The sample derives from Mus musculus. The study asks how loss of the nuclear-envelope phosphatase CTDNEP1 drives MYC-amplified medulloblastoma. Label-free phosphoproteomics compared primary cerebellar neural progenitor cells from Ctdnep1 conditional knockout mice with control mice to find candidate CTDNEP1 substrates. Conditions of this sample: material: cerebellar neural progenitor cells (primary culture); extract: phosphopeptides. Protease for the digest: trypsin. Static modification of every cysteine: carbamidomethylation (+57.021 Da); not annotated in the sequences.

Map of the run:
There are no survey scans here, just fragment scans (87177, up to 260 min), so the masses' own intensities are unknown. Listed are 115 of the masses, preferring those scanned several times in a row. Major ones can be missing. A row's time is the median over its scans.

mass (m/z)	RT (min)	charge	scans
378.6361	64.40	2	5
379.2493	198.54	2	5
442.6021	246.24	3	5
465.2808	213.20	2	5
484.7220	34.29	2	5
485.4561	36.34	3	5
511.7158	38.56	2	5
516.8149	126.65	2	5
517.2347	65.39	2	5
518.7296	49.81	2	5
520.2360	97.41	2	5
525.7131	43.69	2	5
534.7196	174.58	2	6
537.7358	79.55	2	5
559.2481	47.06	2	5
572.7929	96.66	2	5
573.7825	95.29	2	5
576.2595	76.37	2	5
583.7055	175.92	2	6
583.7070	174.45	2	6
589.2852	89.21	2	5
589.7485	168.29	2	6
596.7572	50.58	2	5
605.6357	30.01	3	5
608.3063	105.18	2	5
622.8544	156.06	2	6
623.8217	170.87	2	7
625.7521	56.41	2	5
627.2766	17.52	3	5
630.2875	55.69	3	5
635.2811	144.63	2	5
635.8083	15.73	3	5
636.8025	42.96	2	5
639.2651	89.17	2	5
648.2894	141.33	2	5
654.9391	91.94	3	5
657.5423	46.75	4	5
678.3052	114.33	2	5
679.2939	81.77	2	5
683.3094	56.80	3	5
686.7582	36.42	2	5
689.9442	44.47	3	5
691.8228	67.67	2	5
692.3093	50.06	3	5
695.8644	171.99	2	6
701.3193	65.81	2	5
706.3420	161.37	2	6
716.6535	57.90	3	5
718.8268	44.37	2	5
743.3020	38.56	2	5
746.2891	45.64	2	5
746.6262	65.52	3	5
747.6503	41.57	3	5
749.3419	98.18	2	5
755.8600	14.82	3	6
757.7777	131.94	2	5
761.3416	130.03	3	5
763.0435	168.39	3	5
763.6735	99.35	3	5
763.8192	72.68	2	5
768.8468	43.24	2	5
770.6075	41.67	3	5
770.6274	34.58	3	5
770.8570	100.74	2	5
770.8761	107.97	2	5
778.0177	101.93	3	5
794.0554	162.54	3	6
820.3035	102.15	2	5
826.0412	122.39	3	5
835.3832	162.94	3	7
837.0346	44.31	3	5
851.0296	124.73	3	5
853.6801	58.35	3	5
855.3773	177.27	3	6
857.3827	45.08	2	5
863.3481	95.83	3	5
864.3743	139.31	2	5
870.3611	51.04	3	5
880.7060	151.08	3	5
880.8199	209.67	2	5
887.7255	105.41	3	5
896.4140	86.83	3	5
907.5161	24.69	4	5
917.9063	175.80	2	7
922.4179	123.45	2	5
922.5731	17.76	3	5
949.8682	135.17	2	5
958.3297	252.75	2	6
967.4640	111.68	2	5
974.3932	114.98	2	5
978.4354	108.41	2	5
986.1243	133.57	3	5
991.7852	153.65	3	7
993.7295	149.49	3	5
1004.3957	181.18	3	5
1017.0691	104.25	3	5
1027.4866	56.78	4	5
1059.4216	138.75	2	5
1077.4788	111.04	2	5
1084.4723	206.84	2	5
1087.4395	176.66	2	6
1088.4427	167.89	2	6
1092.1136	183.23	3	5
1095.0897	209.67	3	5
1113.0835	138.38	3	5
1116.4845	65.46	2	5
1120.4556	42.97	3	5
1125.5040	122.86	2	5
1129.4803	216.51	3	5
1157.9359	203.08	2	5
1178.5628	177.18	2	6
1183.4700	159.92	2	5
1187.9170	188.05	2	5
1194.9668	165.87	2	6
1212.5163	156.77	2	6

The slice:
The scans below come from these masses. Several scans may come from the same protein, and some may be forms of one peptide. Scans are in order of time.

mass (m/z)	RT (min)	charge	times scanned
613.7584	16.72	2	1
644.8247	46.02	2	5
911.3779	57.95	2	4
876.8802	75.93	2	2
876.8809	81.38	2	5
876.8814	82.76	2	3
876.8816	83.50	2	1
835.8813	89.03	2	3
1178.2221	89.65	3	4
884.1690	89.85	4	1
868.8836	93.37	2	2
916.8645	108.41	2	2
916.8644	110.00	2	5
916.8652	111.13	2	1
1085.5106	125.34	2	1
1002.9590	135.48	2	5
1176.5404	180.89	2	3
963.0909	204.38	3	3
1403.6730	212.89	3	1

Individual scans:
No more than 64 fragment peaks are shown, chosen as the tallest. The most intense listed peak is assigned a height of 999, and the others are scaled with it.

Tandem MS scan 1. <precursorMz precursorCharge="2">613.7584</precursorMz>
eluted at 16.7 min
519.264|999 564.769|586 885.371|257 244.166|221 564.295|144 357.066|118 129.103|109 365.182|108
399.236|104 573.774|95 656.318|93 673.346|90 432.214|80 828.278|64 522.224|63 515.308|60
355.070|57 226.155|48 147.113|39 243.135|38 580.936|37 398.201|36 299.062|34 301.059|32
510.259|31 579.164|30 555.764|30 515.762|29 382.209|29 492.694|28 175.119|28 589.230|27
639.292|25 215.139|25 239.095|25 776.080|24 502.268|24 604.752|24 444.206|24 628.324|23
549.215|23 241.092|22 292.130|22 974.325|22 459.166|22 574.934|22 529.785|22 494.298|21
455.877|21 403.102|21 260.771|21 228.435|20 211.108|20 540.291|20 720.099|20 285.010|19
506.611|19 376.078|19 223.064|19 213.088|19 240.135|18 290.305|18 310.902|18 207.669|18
Assigned peaks: y1 +K = 147.113 | y2 +P = 244.166 | y6 = 828.278 | y7++ +R = 492.694 | b2 +IE = 243.135 | b3 +R = 399.236 | b5 +PC = 656.318 | y1-H2O = 129.103 | y2-H2O = 226.155 | b3-NH3 = 382.209 | b4-NH3++ = 240.135 | b5-NH3 = 639.292 | b7-H3PO4 = 885.371 | a2 = 215.139 | a5 = 628.324 | precursor-H3PO4++ = 564.769 | precursor-H2O++ = 604.752
Sequence: IERPCCS[Phospho]PK [99%]
Source protein: Microtubule cross-linking factor 2 (Mtcl2, E1U8D0)

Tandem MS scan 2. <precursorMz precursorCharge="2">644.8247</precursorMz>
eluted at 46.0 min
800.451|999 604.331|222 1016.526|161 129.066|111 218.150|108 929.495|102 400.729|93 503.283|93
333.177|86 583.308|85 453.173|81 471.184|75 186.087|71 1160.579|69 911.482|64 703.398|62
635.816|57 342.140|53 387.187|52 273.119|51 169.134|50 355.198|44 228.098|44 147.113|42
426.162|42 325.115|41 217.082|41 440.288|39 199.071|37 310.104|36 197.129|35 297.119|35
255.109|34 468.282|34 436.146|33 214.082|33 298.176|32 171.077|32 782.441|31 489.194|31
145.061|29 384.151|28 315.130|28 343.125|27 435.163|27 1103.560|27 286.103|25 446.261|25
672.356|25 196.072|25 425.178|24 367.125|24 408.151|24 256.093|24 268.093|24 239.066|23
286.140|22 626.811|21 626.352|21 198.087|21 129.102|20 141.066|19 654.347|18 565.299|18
Assigned peaks: none
Sequence: unassigned

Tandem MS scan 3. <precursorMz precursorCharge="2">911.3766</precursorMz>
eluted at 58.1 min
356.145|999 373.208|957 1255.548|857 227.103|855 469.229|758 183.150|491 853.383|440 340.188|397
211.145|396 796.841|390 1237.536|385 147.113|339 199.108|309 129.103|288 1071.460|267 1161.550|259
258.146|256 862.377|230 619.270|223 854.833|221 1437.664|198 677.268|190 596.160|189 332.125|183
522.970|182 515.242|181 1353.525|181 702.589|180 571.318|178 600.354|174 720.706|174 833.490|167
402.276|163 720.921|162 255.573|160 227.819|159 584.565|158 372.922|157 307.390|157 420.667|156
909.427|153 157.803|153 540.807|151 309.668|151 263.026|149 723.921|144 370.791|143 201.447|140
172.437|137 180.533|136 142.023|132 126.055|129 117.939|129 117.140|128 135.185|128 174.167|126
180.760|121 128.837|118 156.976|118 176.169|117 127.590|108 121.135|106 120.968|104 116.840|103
Assigned peaks: y1 +K = 147.113 | y3 +PE = 373.208 | y11 = 1353.525 | y11++ = 677.268 | y14++ +PEE = 854.833 | b2 +LP = 211.145 | b3 +E = 340.188 | b4 +E = 469.229 | y1-H2O = 129.103 | y2-H2O = 258.146 | y9-H3PO4 = 1071.460 | y11-H3PO4 = 1255.548 | a2 = 183.150 | internal PEE = 356.145 | internal PSS[Phospho]ED = 596.160
Sequence: LPEEPSS[Phospho]EDEQQPEK [90%]; else LPEEPS[Phospho]SEDEQQPEK [5%]
The site of the modification is ambiguous.
Source protein: Intersectin-1 (Itsn1, Q9Z0R4)

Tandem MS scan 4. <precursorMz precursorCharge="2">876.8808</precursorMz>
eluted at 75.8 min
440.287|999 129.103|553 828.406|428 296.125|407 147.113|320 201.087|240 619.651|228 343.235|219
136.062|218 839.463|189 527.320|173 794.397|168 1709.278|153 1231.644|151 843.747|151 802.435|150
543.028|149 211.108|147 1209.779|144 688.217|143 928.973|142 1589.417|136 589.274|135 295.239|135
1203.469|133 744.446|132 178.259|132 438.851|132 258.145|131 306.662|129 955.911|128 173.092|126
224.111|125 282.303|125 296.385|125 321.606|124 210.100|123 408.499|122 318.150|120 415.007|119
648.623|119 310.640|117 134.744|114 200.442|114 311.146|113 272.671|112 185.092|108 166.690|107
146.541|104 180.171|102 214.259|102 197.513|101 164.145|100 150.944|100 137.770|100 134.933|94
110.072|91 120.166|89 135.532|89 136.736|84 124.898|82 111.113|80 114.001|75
Assigned peaks: y1 +K = 147.113 | y3 +PV = 343.235 | y4 +P = 440.287 | y5 +S = 527.320 | y8 +PSQ = 839.463 | b2 +AE = 201.087 | y1-H2O = 129.103 | a2 = 173.092 | internal LGM[Oxidation] = 318.150
Sequence: AELGM[Oxidation]NDS[Phospho]PSQSPPVK [90%]
Source protein: Acetyl-coenzyme A synthetase, cytoplasmic (Acss2, Q9QXG4)

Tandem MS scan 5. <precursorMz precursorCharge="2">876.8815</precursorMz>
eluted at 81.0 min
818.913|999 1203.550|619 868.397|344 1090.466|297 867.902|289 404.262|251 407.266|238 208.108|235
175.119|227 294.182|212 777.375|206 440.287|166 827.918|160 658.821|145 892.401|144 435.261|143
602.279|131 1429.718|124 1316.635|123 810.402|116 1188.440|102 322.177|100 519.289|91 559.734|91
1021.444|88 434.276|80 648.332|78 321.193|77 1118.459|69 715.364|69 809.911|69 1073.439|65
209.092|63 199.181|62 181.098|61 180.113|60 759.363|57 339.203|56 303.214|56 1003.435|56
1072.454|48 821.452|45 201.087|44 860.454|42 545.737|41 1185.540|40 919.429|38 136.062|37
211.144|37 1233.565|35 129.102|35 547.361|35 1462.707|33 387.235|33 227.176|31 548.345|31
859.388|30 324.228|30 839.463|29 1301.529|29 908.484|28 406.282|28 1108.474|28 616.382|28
Assigned peaks: y4 = 440.287 | y8 = 919.429 | b2 +AE = 201.087 | y1-H2O = 129.102 | y8-H3PO4 = 821.452 | y9-H3PO4 = 908.484
Sequence: AELGM[Oxidation]NDSPSQS[Phospho]PPVK [60%]; else AELGM[Oxidation]NDS[Phospho]PSQSPPVK [25%]; else AELGM[Oxidation]NDSPS[Phospho]QSPPVK [10%]
The site of the modification is ambiguous.
Source protein: Acetyl-coenzyme A synthetase, cytoplasmic (Acss2, Q9QXG4)

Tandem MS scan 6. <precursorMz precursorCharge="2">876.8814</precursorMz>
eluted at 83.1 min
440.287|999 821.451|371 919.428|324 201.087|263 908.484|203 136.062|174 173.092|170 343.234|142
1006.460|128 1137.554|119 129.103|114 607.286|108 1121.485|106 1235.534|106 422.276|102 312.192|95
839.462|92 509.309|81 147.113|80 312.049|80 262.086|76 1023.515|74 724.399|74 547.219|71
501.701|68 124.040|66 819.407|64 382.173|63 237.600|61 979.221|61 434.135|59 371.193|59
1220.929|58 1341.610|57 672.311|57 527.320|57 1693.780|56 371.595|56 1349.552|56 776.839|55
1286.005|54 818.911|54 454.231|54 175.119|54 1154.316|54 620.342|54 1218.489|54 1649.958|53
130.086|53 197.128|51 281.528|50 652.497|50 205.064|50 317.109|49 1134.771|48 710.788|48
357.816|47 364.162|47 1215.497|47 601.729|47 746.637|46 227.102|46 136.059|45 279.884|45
The same precursor as scan 4, but 7 min later. A modification may sit on another residue here, which would move the fragments between the two sites. Recurring here: that scan's b2, y1, y3 and y4.
Assigned peaks: y1 +K = 147.113 | y3 +PV = 343.234 | y4 +P = 440.287 | y5 +S[Phospho] = 607.286 | y8 +PSQ = 919.428 | y9 +S = 1006.460 | y10 +D = 1121.485 | y11 +N = 1235.534 | y14++ +LGM[Oxidation] = 776.839 | b2 +AE = 201.087 | b4 +LG = 371.193 | y1-H2O = 129.103 | y1-NH3 = 130.086 | y4-H2O = 422.276 | y5-H3PO4 = 509.309 | y7-H3PO4 = 724.399 | y8-H3PO4 = 821.451 | y9-H3PO4 = 908.484 | y10-H3PO4 = 1023.515 | y11-H3PO4 = 1137.554 | y13-H3PO4 = 1341.610 | b5-CH4SO = 454.231 | b12-H3PO4 = 1215.497 | a2 = 173.092 | internal PV = 197.128 | internal GM[Oxidation] = 205.064 | internal M[Oxidation]N = 262.086 | internal NDS = 317.109 | internal GM[Oxidation]ND = 434.135
Sequence: AELGM[Oxidation]NDSPSQS[Phospho]PPVK [90%]; else AELGM[Oxidation]NDSPS[Phospho]QSPPVK [5%]
The site of the modification is ambiguous.
Source protein: Acetyl-coenzyme A synthetase, cytoplasmic (Acss2, Q9QXG4)

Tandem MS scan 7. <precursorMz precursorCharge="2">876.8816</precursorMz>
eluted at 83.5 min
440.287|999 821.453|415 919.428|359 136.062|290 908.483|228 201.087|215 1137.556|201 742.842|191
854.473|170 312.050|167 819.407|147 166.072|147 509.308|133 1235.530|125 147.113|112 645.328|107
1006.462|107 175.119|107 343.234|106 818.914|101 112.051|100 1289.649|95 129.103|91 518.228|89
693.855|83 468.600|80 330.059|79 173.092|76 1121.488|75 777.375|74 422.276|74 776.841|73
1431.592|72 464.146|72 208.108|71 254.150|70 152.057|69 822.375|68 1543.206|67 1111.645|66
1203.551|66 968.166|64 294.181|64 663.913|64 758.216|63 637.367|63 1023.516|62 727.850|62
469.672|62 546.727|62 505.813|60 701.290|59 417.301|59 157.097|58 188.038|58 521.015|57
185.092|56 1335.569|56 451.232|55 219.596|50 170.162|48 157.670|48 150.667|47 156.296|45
The same precursor as scan 6 and at about the same time. Recurring here: that scan's y1, y3, y4, y8, y9, y10, y11 and y14++.
Assigned peaks: y1 +K = 147.113 | y3 +PV = 343.234 | y4 +P = 440.287 | y7 +SQS[Phospho] = 822.375 | y8 +P = 919.428 | y9 +S = 1006.462 | y10 +D = 1121.488 | y11 +N = 1235.530 | y14++ +LGM[Oxidation] = 776.841 | b2 +AE = 201.087 | b5 +LGM[Oxidation] = 518.228 | y1-H2O = 129.103 | y4-H2O = 422.276 | y5-H3PO4 = 509.308 | y6-H3PO4 = 637.367 | y8-H3PO4 = 821.453 | y9-H3PO4 = 908.483 | y10-H3PO4 = 1023.516 | y11-H3PO4 = 1137.556 | y14-H3PO4++ = 727.850 | a2 = 173.092 | internal SP-CO = 157.097 | internal SP = 185.092 | internal PPV = 294.181 | internal M[Oxidation]NDS = 464.146
Sequence: AELGM[Oxidation]NDSPSQS[Phospho]PPVK [98%]
Source protein: Acetyl-coenzyme A synthetase, cytoplasmic (Acss2, Q9QXG4)

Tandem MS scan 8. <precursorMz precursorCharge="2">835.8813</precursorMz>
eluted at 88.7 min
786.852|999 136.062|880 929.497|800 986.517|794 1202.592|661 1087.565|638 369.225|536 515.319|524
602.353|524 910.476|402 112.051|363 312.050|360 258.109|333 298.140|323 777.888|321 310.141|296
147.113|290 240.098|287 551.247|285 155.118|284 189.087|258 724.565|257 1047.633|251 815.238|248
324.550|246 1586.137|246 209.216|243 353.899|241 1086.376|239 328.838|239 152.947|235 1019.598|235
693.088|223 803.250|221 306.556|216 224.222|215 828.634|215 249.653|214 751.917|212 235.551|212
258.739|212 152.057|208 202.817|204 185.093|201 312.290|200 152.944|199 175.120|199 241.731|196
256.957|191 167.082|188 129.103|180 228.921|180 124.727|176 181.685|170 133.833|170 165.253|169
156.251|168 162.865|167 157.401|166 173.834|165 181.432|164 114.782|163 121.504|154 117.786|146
Assigned peaks: y1 +K = 147.113 | y5 = 515.319 | y6 +S = 602.353 | y9 +PTE = 929.497 | y10 +G = 986.517 | y11 +T = 1087.565 | y12 +D = 1202.592 | b2 +ST = 189.087 | y1-H2O = 129.103 | b3-H3PO4 = 258.109
Sequence: STS[Phospho]IDTGPTESPASLK [80%]; else S[Phospho]TSIDTGPTESPASLK [10%]; else ST[Phospho]SIDTGPTESPASLK [5%]
The site of the modification is ambiguous.
Source protein: Intersectin-1 (Itsn1, Q9Z0R4)

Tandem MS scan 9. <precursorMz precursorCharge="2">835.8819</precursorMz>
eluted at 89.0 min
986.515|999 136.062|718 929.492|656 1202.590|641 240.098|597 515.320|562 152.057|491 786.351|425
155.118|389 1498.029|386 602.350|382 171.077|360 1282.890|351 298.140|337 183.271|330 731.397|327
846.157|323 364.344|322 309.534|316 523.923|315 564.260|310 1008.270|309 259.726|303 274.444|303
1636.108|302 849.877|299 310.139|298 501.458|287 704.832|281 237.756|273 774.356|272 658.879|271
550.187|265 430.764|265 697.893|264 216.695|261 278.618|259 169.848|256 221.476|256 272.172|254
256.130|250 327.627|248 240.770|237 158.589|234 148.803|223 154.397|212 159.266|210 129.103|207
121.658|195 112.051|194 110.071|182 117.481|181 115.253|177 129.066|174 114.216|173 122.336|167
Assigned peaks: y5 = 515.320 | y6 +S = 602.350 | y7 +E = 731.397 | y9 +PT = 929.492 | y10 +G = 986.515 | y12 +DT = 1202.590 | y1-H2O = 129.103 | b2-H3PO4 = 171.077 | internal TGP = 256.130
Sequence: S[Phospho]TSIDTGPTESPASLK [70%]; else ST[Phospho]SIDTGPTESPASLK [15%]
The site of the modification is ambiguous.
Source protein: Intersectin-1 (Itsn1, Q9Z0R4)

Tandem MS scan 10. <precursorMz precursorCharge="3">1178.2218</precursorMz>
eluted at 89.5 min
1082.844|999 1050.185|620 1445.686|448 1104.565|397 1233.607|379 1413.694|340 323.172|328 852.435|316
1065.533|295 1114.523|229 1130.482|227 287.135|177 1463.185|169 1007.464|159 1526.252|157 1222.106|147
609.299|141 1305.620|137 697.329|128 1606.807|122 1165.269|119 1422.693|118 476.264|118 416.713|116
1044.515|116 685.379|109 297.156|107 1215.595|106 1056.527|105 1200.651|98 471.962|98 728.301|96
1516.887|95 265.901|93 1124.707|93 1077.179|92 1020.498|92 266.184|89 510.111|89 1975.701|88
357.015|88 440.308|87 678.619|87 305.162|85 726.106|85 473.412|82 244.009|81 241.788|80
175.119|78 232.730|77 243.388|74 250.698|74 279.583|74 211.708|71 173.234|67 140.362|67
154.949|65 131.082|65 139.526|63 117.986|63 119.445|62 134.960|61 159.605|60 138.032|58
Assigned peaks: y1 +R = 175.119 | y12 = 1104.565 | y13 +E = 1233.607 | y15 +PD = 1445.686 | y22++ = 1114.523 | y32+++ = 1082.844 | b3 +TGQ = 287.135 | b6 +PPQ = 609.299 | b13 = 1305.620 | y13-H2O = 1215.595 | y22-H3PO4++ = 1065.533 | y25-H3PO4++ = 1222.106 | y29-H3PO4++ = 1413.694 | y31-H3PO4++ = 1526.252 | a2 = 131.082 | internal QPA = 297.156 | internal QPP = 323.172
Sequence: TGQPPQPAQSGQQPPRPPAS[Phospho]PDEPSVAASSVGSSR [90%]
Source protein: Microtubule cross-linking factor 2 (Mtcl2, E1U8D0)

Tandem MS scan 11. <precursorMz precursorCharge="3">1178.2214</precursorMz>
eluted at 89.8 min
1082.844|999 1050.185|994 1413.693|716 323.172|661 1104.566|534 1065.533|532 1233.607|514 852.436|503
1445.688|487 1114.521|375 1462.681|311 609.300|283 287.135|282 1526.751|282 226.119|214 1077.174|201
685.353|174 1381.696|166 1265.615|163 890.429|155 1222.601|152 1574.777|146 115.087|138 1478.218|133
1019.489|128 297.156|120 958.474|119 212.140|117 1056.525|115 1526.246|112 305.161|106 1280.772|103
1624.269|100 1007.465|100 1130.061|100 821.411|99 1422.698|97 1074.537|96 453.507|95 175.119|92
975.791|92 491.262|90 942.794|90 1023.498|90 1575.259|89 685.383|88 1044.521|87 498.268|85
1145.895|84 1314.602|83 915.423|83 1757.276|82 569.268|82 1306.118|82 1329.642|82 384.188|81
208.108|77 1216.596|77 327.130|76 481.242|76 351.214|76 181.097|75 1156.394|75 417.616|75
The same precursor as scan 10 and at about the same time. The peaks in common include that scan's b3, b6, y1, y12, y13, y15, y22++ and y32+++.
Assigned peaks: y1 +R = 175.119 | y9 = 821.411 | y12 +PSV = 1104.566 | y13 +E = 1233.607 | y15 +PD = 1445.688 | y22++ = 1114.521 | y26++ = 1314.602 | y29++ +PAQ = 1462.681 | y32+++ +PPQ = 1082.844 | b3 +TGQ = 287.135 | b4 +P = 384.188 | b5 +P = 481.242 | b6 +Q = 609.300 | y19-H3PO4++ = 890.429 | y22-H3PO4++ = 1065.533 | y26-H3PO4++ = 1265.615 | y27-H3PO4++ = 1329.642 | y29-H3PO4++ = 1413.693 | y31-H3PO4++ = 1526.246 | y32-H3PO4++ = 1574.777 | internal QP = 226.119 | internal QPA = 297.156 | internal QPP = 323.172 | internal PPR = 351.214 | internal PPQPA = 491.262 | internal PAQSGQ = 569.268 | y31-H3PO4++ 13C = 1526.751
Sequence: TGQPPQPAQSGQQPPRPPAS[Phospho]PDEPSVAASSVGSSR [90%]
Source protein: Microtubule cross-linking factor 2 (Mtcl2, E1U8D0)

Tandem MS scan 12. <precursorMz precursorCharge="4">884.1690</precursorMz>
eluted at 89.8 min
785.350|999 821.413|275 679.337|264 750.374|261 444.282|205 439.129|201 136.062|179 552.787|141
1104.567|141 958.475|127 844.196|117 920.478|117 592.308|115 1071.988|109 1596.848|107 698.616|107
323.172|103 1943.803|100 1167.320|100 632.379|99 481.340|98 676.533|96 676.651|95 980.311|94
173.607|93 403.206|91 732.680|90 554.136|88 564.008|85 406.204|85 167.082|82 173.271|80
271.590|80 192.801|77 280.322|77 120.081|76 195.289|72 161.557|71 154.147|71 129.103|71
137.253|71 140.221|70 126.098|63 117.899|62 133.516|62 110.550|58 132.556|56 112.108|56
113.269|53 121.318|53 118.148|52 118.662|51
Assigned peaks: y4 = 406.204 | y6 +SV = 592.308 | y7 +S = 679.337 | y8 +A = 750.374 | y9 +A = 821.413 | y10 +V = 920.478 | y12 +PS = 1104.567 | y12++ = 552.787 | internal QPP = 323.172
Sequence: TGQPPQPAQSGQQPPRPPAS[Phospho]PDEPSVAASSVGSSR picked at isotope +1 [45%]; else TGQPPQPAQS[Phospho]GQQPPRPPASPDEPSVAASSVGSSR picked at isotope +1 [10%]
The site of the modification is ambiguous.
Source protein: Microtubule cross-linking factor 2 (Mtcl2, E1U8D0), if the peptide is right

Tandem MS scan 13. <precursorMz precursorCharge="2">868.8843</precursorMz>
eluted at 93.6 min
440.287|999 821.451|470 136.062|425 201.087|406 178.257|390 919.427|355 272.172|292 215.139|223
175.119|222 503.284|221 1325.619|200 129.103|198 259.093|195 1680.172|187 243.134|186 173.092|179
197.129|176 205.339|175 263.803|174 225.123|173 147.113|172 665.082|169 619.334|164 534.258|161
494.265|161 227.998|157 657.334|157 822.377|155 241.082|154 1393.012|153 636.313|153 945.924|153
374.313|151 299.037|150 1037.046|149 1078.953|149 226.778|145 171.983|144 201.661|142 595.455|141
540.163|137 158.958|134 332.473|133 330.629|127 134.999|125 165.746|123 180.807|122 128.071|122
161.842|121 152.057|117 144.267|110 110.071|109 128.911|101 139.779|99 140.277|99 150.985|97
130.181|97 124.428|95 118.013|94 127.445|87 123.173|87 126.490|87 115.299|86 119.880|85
Compared with scan 4, the neutral mass is about 15.99 Da lighter. Recurring here: scan 4's b2, y1 and y4.
Assigned peaks: y1 +K = 147.113 | y4 +PPV = 440.287 | y7 +SQS[Phospho] = 822.377 | y8 +P = 919.427 | b2 +AE = 201.087 | y1-H2O = 129.103 | y8-H3PO4 = 821.451 | y13-H3PO4 = 1325.619 | a2 = 173.092
Sequence: AELGMNDSPSQS[Phospho]PPVK [85%]; else AELGMNDSPS[Phospho]QSPPVK [5%]
The site of the modification is ambiguous.
Source protein: Acetyl-coenzyme A synthetase, cytoplasmic (Acss2, Q9QXG4)

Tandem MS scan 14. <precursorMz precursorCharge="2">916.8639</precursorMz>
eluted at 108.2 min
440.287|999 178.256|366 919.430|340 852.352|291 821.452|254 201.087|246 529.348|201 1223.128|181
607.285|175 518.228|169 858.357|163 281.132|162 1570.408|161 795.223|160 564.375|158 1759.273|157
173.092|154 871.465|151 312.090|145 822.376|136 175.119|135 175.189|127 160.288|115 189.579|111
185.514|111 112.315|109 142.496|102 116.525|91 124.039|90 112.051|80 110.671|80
Compared with scan 7, the neutral mass is about 79.96 Da heavier. The peaks in common include that scan's b2, b5, y4, y7 and y8.
Assigned peaks: y4 = 440.287 | y5 +S[Phospho] = 607.285 | y7 +SQ = 822.376 | y8 +P = 919.430 | b2 +AE = 201.087 | b5 +LGM[Oxidation] = 518.228 | y8-H3PO4 = 821.452 | a2 = 173.092
Sequence: AELGM[Oxidation]NDS[Phospho]PSQS[Phospho]PPVK [90%]
Source protein: Acetyl-coenzyme A synthetase, cytoplasmic (Acss2, Q9QXG4)

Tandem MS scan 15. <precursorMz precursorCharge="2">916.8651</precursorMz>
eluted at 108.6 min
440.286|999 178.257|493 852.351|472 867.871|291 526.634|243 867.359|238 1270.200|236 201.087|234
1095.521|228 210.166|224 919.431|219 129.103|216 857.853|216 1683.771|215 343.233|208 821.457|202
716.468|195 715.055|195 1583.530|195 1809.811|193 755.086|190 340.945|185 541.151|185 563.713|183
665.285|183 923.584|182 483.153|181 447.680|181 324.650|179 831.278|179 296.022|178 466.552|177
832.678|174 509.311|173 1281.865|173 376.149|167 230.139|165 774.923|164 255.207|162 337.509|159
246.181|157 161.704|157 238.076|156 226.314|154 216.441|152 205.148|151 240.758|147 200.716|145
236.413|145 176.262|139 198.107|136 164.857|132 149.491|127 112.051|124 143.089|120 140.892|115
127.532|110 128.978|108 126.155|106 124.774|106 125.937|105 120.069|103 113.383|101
The same precursor as scan 14 and at about the same time. Shared peaks include scan 14's b2, y4 and y8.
Assigned peaks: y2 +VK = 246.181 | y3 +P = 343.233 | y4 +P = 440.286 | y8 = 919.431 | b2 +AE = 201.087 | y1-H2O = 129.103 | y5-H3PO4 = 509.311 | y8-H3PO4 = 821.457 | precursor-H3PO4++ = 867.871
Sequence: AELGM[Oxidation]NDS[Phospho]PSQS[Phospho]PPVK [85%]
Source protein: Acetyl-coenzyme A synthetase, cytoplasmic (Acss2, Q9QXG4)

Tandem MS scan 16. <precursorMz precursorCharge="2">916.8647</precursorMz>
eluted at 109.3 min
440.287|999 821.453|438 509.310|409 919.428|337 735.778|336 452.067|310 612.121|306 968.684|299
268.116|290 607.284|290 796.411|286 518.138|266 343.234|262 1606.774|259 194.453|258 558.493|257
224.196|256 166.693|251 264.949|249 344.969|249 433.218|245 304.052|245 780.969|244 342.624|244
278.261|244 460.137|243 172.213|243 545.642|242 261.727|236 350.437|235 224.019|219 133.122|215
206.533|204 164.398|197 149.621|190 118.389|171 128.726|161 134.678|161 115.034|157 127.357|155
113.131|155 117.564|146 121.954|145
Same precursor as scan 15. Shared peaks include scan 15's y3, y4 and y8.
Assigned peaks: y3 +PVK = 343.234 | y4 +P = 440.287 | y5 +S[Phospho] = 607.284 | y8 +PSQ = 919.428 | y5-H3PO4 = 509.310 | y8-H3PO4 = 821.453
Sequence: AELGM[Oxidation]NDS[Phospho]PSQS[Phospho]PPVK [90%]
Source protein: Acetyl-coenzyme A synthetase, cytoplasmic (Acss2, Q9QXG4)

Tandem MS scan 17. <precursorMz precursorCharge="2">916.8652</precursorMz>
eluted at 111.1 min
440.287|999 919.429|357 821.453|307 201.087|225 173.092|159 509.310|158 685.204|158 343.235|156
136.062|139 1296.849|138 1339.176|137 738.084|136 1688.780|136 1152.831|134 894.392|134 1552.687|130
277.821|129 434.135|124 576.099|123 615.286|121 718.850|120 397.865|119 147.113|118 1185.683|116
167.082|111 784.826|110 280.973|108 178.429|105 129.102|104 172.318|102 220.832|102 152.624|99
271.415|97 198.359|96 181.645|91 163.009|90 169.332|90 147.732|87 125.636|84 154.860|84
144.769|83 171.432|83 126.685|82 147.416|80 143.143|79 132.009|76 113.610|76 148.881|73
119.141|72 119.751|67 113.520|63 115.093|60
Same precursor as scan 15, but 3 min later. The peaks in common include that scan's b2, y3, y4 and y8.
Assigned peaks: y1 +K = 147.113 | y3 +PV = 343.235 | y4 +P = 440.287 | y8 = 919.429 | b2 +AE = 201.087 | y1-H2O = 129.102 | y5-H3PO4 = 509.310 | y8-H3PO4 = 821.453 | a2 = 173.092 | internal GM[Oxidation]ND = 434.135
Sequence: AELGM[Oxidation]NDS[Phospho]PSQS[Phospho]PPVK [90%]
Source protein: Acetyl-coenzyme A synthetase, cytoplasmic (Acss2, Q9QXG4)

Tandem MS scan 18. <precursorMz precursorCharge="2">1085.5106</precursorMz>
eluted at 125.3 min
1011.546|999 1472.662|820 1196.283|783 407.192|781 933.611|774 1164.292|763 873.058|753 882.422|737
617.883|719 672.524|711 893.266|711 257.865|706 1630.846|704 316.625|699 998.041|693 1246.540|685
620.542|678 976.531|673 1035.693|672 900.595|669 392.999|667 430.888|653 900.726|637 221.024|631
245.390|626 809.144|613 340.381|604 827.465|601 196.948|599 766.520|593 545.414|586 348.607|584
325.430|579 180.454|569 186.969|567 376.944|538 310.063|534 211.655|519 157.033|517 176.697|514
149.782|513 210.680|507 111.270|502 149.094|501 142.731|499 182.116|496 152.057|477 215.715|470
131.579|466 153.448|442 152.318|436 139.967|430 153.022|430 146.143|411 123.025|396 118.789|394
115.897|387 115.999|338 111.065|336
Assigned peaks: y8 = 827.465 | y10 +PS = 1011.546 | y18++ = 882.422 | b4 = 407.192
Sequence: SAFTPATATGSS[Phospho]PSPVLGQGEK [25%]; else SAFTPAT[Phospho]ATGSSPSPVLGQGEK [15%]; else SAFTPATAT[Phospho]GSSPSPVLGQGEK [10%]; else SAFTPATATGS[Phospho]SPSPVLGQGEK [5%]
The site of the modification is ambiguous.
Source protein: Intersectin-1 (Itsn1, Q9Z0R4), if the peptide is right

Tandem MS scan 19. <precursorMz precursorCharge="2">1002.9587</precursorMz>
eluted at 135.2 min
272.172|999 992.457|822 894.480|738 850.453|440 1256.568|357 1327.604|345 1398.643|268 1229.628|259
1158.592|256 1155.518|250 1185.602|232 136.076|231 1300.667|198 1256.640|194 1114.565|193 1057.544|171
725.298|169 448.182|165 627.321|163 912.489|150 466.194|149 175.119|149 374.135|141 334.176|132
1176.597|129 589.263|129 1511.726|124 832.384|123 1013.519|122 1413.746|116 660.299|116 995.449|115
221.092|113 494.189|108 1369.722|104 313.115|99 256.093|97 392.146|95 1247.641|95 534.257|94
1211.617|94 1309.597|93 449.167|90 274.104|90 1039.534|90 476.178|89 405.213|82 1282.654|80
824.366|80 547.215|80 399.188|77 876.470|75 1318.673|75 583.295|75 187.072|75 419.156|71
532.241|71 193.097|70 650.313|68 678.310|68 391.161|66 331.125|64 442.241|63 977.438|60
Assigned peaks: y1 +R = 175.119 | y2 +P = 272.172 | y6 = 725.298 | y7 +V = 824.366 | y9 +PA = 992.457 | y10 +Y = 1155.518 | y11 +T = 1256.568 | y12 +A = 1327.604 | y13 +A = 1398.643 | y14 +L = 1511.726 | b3 +GSE = 274.104 | b4 +G = 331.125 | b5 +Y = 494.189 | b7 +LA = 678.310 | y4-H3PO4 = 442.241 | y6-H3PO4 = 627.321 | y9-H3PO4 = 894.480 | y10-H3PO4 = 1057.544 | y11-H3PO4 = 1158.592 | y12-H3PO4 = 1229.628 | y12-H2O = 1309.597 | y13-H3PO4 = 1300.667 | y14-H3PO4 = 1413.746 | b3-H2O = 256.093 | b4-H2O = 313.115 | b5-H2O = 476.178 | b6-H2O = 589.263 | b7-H2O = 660.299 | b9-H2O = 832.384 | b10-H2O = 995.449 | a5 = 466.194 | a7 = 650.313 | internal EG = 187.072 | internal GY-CO = 193.097 | internal GY = 221.092 | internal GYL = 334.176 | internal GYLA = 405.213 | Imm-Y = 136.076
Sequence: GSEGYLAATYPAVGQTS[Phospho]PR [95%]
Source protein: Neurofibromin (Nf1, Q04690)

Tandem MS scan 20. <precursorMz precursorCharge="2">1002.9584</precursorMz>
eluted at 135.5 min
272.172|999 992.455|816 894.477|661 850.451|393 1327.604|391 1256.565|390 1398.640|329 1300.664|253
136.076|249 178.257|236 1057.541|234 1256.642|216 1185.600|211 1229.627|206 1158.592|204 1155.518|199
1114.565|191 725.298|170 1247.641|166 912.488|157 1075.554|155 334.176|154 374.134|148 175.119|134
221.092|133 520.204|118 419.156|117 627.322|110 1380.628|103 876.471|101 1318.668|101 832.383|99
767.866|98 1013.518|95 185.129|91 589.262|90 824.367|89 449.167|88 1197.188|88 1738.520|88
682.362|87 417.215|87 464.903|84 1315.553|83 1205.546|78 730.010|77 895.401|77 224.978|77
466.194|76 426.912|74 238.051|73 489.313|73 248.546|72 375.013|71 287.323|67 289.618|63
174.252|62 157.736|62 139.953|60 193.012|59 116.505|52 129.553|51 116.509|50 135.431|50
Same precursor as scan 19 and at about the same time. The peaks in common include scan 19's y2, y6, y7, y9, y10, y11, y12 and y13.
Assigned peaks: y1 +R = 175.119 | y2 +P = 272.172 | y6 = 725.298 | y7 +V = 824.367 | y8 +A = 895.401 | y9 +P = 992.455 | y10 +Y = 1155.518 | y11 +T = 1256.565 | y12 +A = 1327.604 | y13 +A = 1398.640 | y6-H3PO4 = 627.322 | y9-H3PO4 = 894.477 | y10-H3PO4 = 1057.541 | y11-H3PO4 = 1158.592 | y12-H3PO4 = 1229.627 | y13-H3PO4 = 1300.664 | y13-H2O = 1380.628 | b6-H2O = 589.262 | b9-H2O = 832.383 | internal LA = 185.129 | internal GY = 221.092 | internal GYL = 334.176 | Imm-Y = 136.076
Sequence: GSEGYLAATYPAVGQTS[Phospho]PR [95%]
Source protein: Neurofibromin (Nf1, Q04690)

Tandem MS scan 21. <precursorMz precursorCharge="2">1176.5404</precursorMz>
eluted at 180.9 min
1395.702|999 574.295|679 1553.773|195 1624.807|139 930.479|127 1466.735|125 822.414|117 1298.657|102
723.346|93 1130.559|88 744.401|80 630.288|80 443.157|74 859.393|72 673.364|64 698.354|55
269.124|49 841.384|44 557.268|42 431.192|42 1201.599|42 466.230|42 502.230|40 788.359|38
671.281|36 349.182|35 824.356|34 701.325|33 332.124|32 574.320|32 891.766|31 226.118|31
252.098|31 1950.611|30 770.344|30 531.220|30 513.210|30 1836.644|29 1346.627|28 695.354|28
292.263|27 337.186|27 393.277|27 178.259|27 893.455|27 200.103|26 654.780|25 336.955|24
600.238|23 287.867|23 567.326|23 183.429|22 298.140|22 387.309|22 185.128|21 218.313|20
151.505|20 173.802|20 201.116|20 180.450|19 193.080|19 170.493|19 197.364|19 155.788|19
Assigned peaks: y3 +SSR = 349.182 | y5 +PQ = 574.295 | y6 +V = 673.364 | y7 +A = 744.401 | y8 +W = 930.479 | y10 +AE = 1130.559 | y11 +A = 1201.599 | y12 +P = 1298.657 | y13 +P = 1395.702 | y13++ = 698.354 | y14 +A = 1466.735 | y15 +S = 1553.773 | y16 +A = 1624.807 | b2 +AQ = 200.103 | y5-NH3 = 557.268 | b3-H3PO4 = 269.124 | b5-H3PO4 = 531.220 | b6-H3PO4 = 630.288 | b7-H3PO4 = 701.325 | b8-H3PO4 = 788.359 | b9-H3PO4 = 859.393 | internal PQ = 226.118 | internal APPA = 337.186 | internal PPAAE = 466.230
Sequence: AQS[Phospho]FDVASAPPAAEWAVPQSSR [99%]
Source protein: Intersectin-1 (Itsn1, Q9Z0R4)

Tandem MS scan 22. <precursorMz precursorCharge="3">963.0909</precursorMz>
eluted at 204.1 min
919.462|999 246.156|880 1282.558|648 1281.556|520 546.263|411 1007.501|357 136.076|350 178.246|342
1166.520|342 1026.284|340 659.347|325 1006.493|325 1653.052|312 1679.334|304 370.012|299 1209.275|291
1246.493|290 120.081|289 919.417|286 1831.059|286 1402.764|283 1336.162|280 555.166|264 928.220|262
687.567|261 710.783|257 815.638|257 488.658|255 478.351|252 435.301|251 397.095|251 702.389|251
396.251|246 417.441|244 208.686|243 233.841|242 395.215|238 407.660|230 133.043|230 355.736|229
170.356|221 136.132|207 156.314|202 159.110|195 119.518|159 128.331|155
Assigned peaks: y2 +AR = 246.156 | y6 = 546.263 | y7 +L = 659.347 | y9 +PY = 919.462 | y10 +S = 1006.493 | y11 +C = 1166.520 | y12 +D = 1281.556 | b9-H3PO4 = 919.417 | b12-H3PO4 = 1282.558 | Imm-F = 120.081 | Imm-C(cam) = 133.043 | Imm-Y = 136.076 | y10 13C = 1007.501
Sequence: T[Phospho]KSVSSMSEFESLLDCSPYLAGGDAR [25%]; else TKSVS[Phospho]SMSEFESLLDCSPYLAGGDAR [15%]; else TKS[Phospho]VSSMSEFESLLDCSPYLAGGDAR [15%]; else TKSVSS[Phospho]MSEFESLLDCSPYLAGGDAR [15%]
The site of the modification is ambiguous.
Source protein: Microtubule cross-linking factor 2 (Mtcl2, E1U8D0), if the peptide is right

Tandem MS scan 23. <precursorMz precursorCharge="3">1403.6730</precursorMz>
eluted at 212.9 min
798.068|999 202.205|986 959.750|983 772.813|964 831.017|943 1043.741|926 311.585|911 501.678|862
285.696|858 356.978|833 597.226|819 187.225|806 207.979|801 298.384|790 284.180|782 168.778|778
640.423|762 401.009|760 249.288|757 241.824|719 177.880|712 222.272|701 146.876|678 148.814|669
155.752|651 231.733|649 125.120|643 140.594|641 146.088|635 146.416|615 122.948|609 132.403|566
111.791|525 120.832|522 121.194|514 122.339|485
Assigned peaks: none
Sequence: unassigned

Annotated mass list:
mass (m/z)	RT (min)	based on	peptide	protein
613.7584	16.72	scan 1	IERPCCS[Phospho]PK	Mtcl2
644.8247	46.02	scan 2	unknown	-
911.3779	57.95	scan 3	LPEEPSS[Phospho]EDEQQPEK (site uncertain)	Itsn1
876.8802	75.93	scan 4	AELGM[Oxidation]NDS[Phospho]PSQSPPVK	Acss2
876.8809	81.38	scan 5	AELGM[Oxidation]NDSPSQS[Phospho]PPVK (site uncertain)	Acss2
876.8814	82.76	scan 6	AELGM[Oxidation]NDSPSQS[Phospho]PPVK (site uncertain)	Acss2
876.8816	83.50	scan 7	AELGM[Oxidation]NDSPSQS[Phospho]PPVK	Acss2
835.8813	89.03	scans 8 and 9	STS[Phospho]IDTGPTESPASLK (site uncertain)	Itsn1
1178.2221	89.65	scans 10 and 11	TGQPPQPAQSGQQPPRPPAS[Phospho]PDEPSVAASSVGSSR	Mtcl2
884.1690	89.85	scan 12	TGQPPQPAQSGQQPPRPPAS[Phospho]PDEPSVAASSVGSSR picked at isotope +1 (only a guess)	Mtcl2, if the peptide is right
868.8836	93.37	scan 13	AELGMNDSPSQS[Phospho]PPVK (site uncertain)	Acss2
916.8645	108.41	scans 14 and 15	AELGM[Oxidation]NDS[Phospho]PSQS[Phospho]PPVK	Acss2
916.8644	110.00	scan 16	AELGM[Oxidation]NDS[Phospho]PSQS[Phospho]PPVK	Acss2
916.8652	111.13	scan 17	AELGM[Oxidation]NDS[Phospho]PSQS[Phospho]PPVK	Acss2
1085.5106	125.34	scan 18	SAFTPATATGSS[Phospho]PSPVLGQGEK (only a guess)	Itsn1, if the peptide is right
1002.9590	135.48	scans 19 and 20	GSEGYLAATYPAVGQTS[Phospho]PR	Nf1
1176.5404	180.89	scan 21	AQS[Phospho]FDVASAPPAAEWAVPQSSR	Itsn1
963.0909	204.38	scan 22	T[Phospho]KSVSSMSEFESLLDCSPYLAGGDAR (only a guess)	Mtcl2, if the peptide is right
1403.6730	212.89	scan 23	unknown	-

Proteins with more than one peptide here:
- Scans 1, 10 and 11: 2 peptides of Microtubule cross-linking factor 2 (Mtcl2, E1U8D0). These scans cover residues 154-188 and 1425-1433 of its 1654 residues. Scans 12 and 22 may belong here too.
- Scans 3, 8, 9 and 21: 3 peptides of Intersectin-1 (Itsn1, Q9Z0R4). These scans cover residues 201-222, 329-343 and 969-984 of its 1714 residues. Scan 18 may belong here too.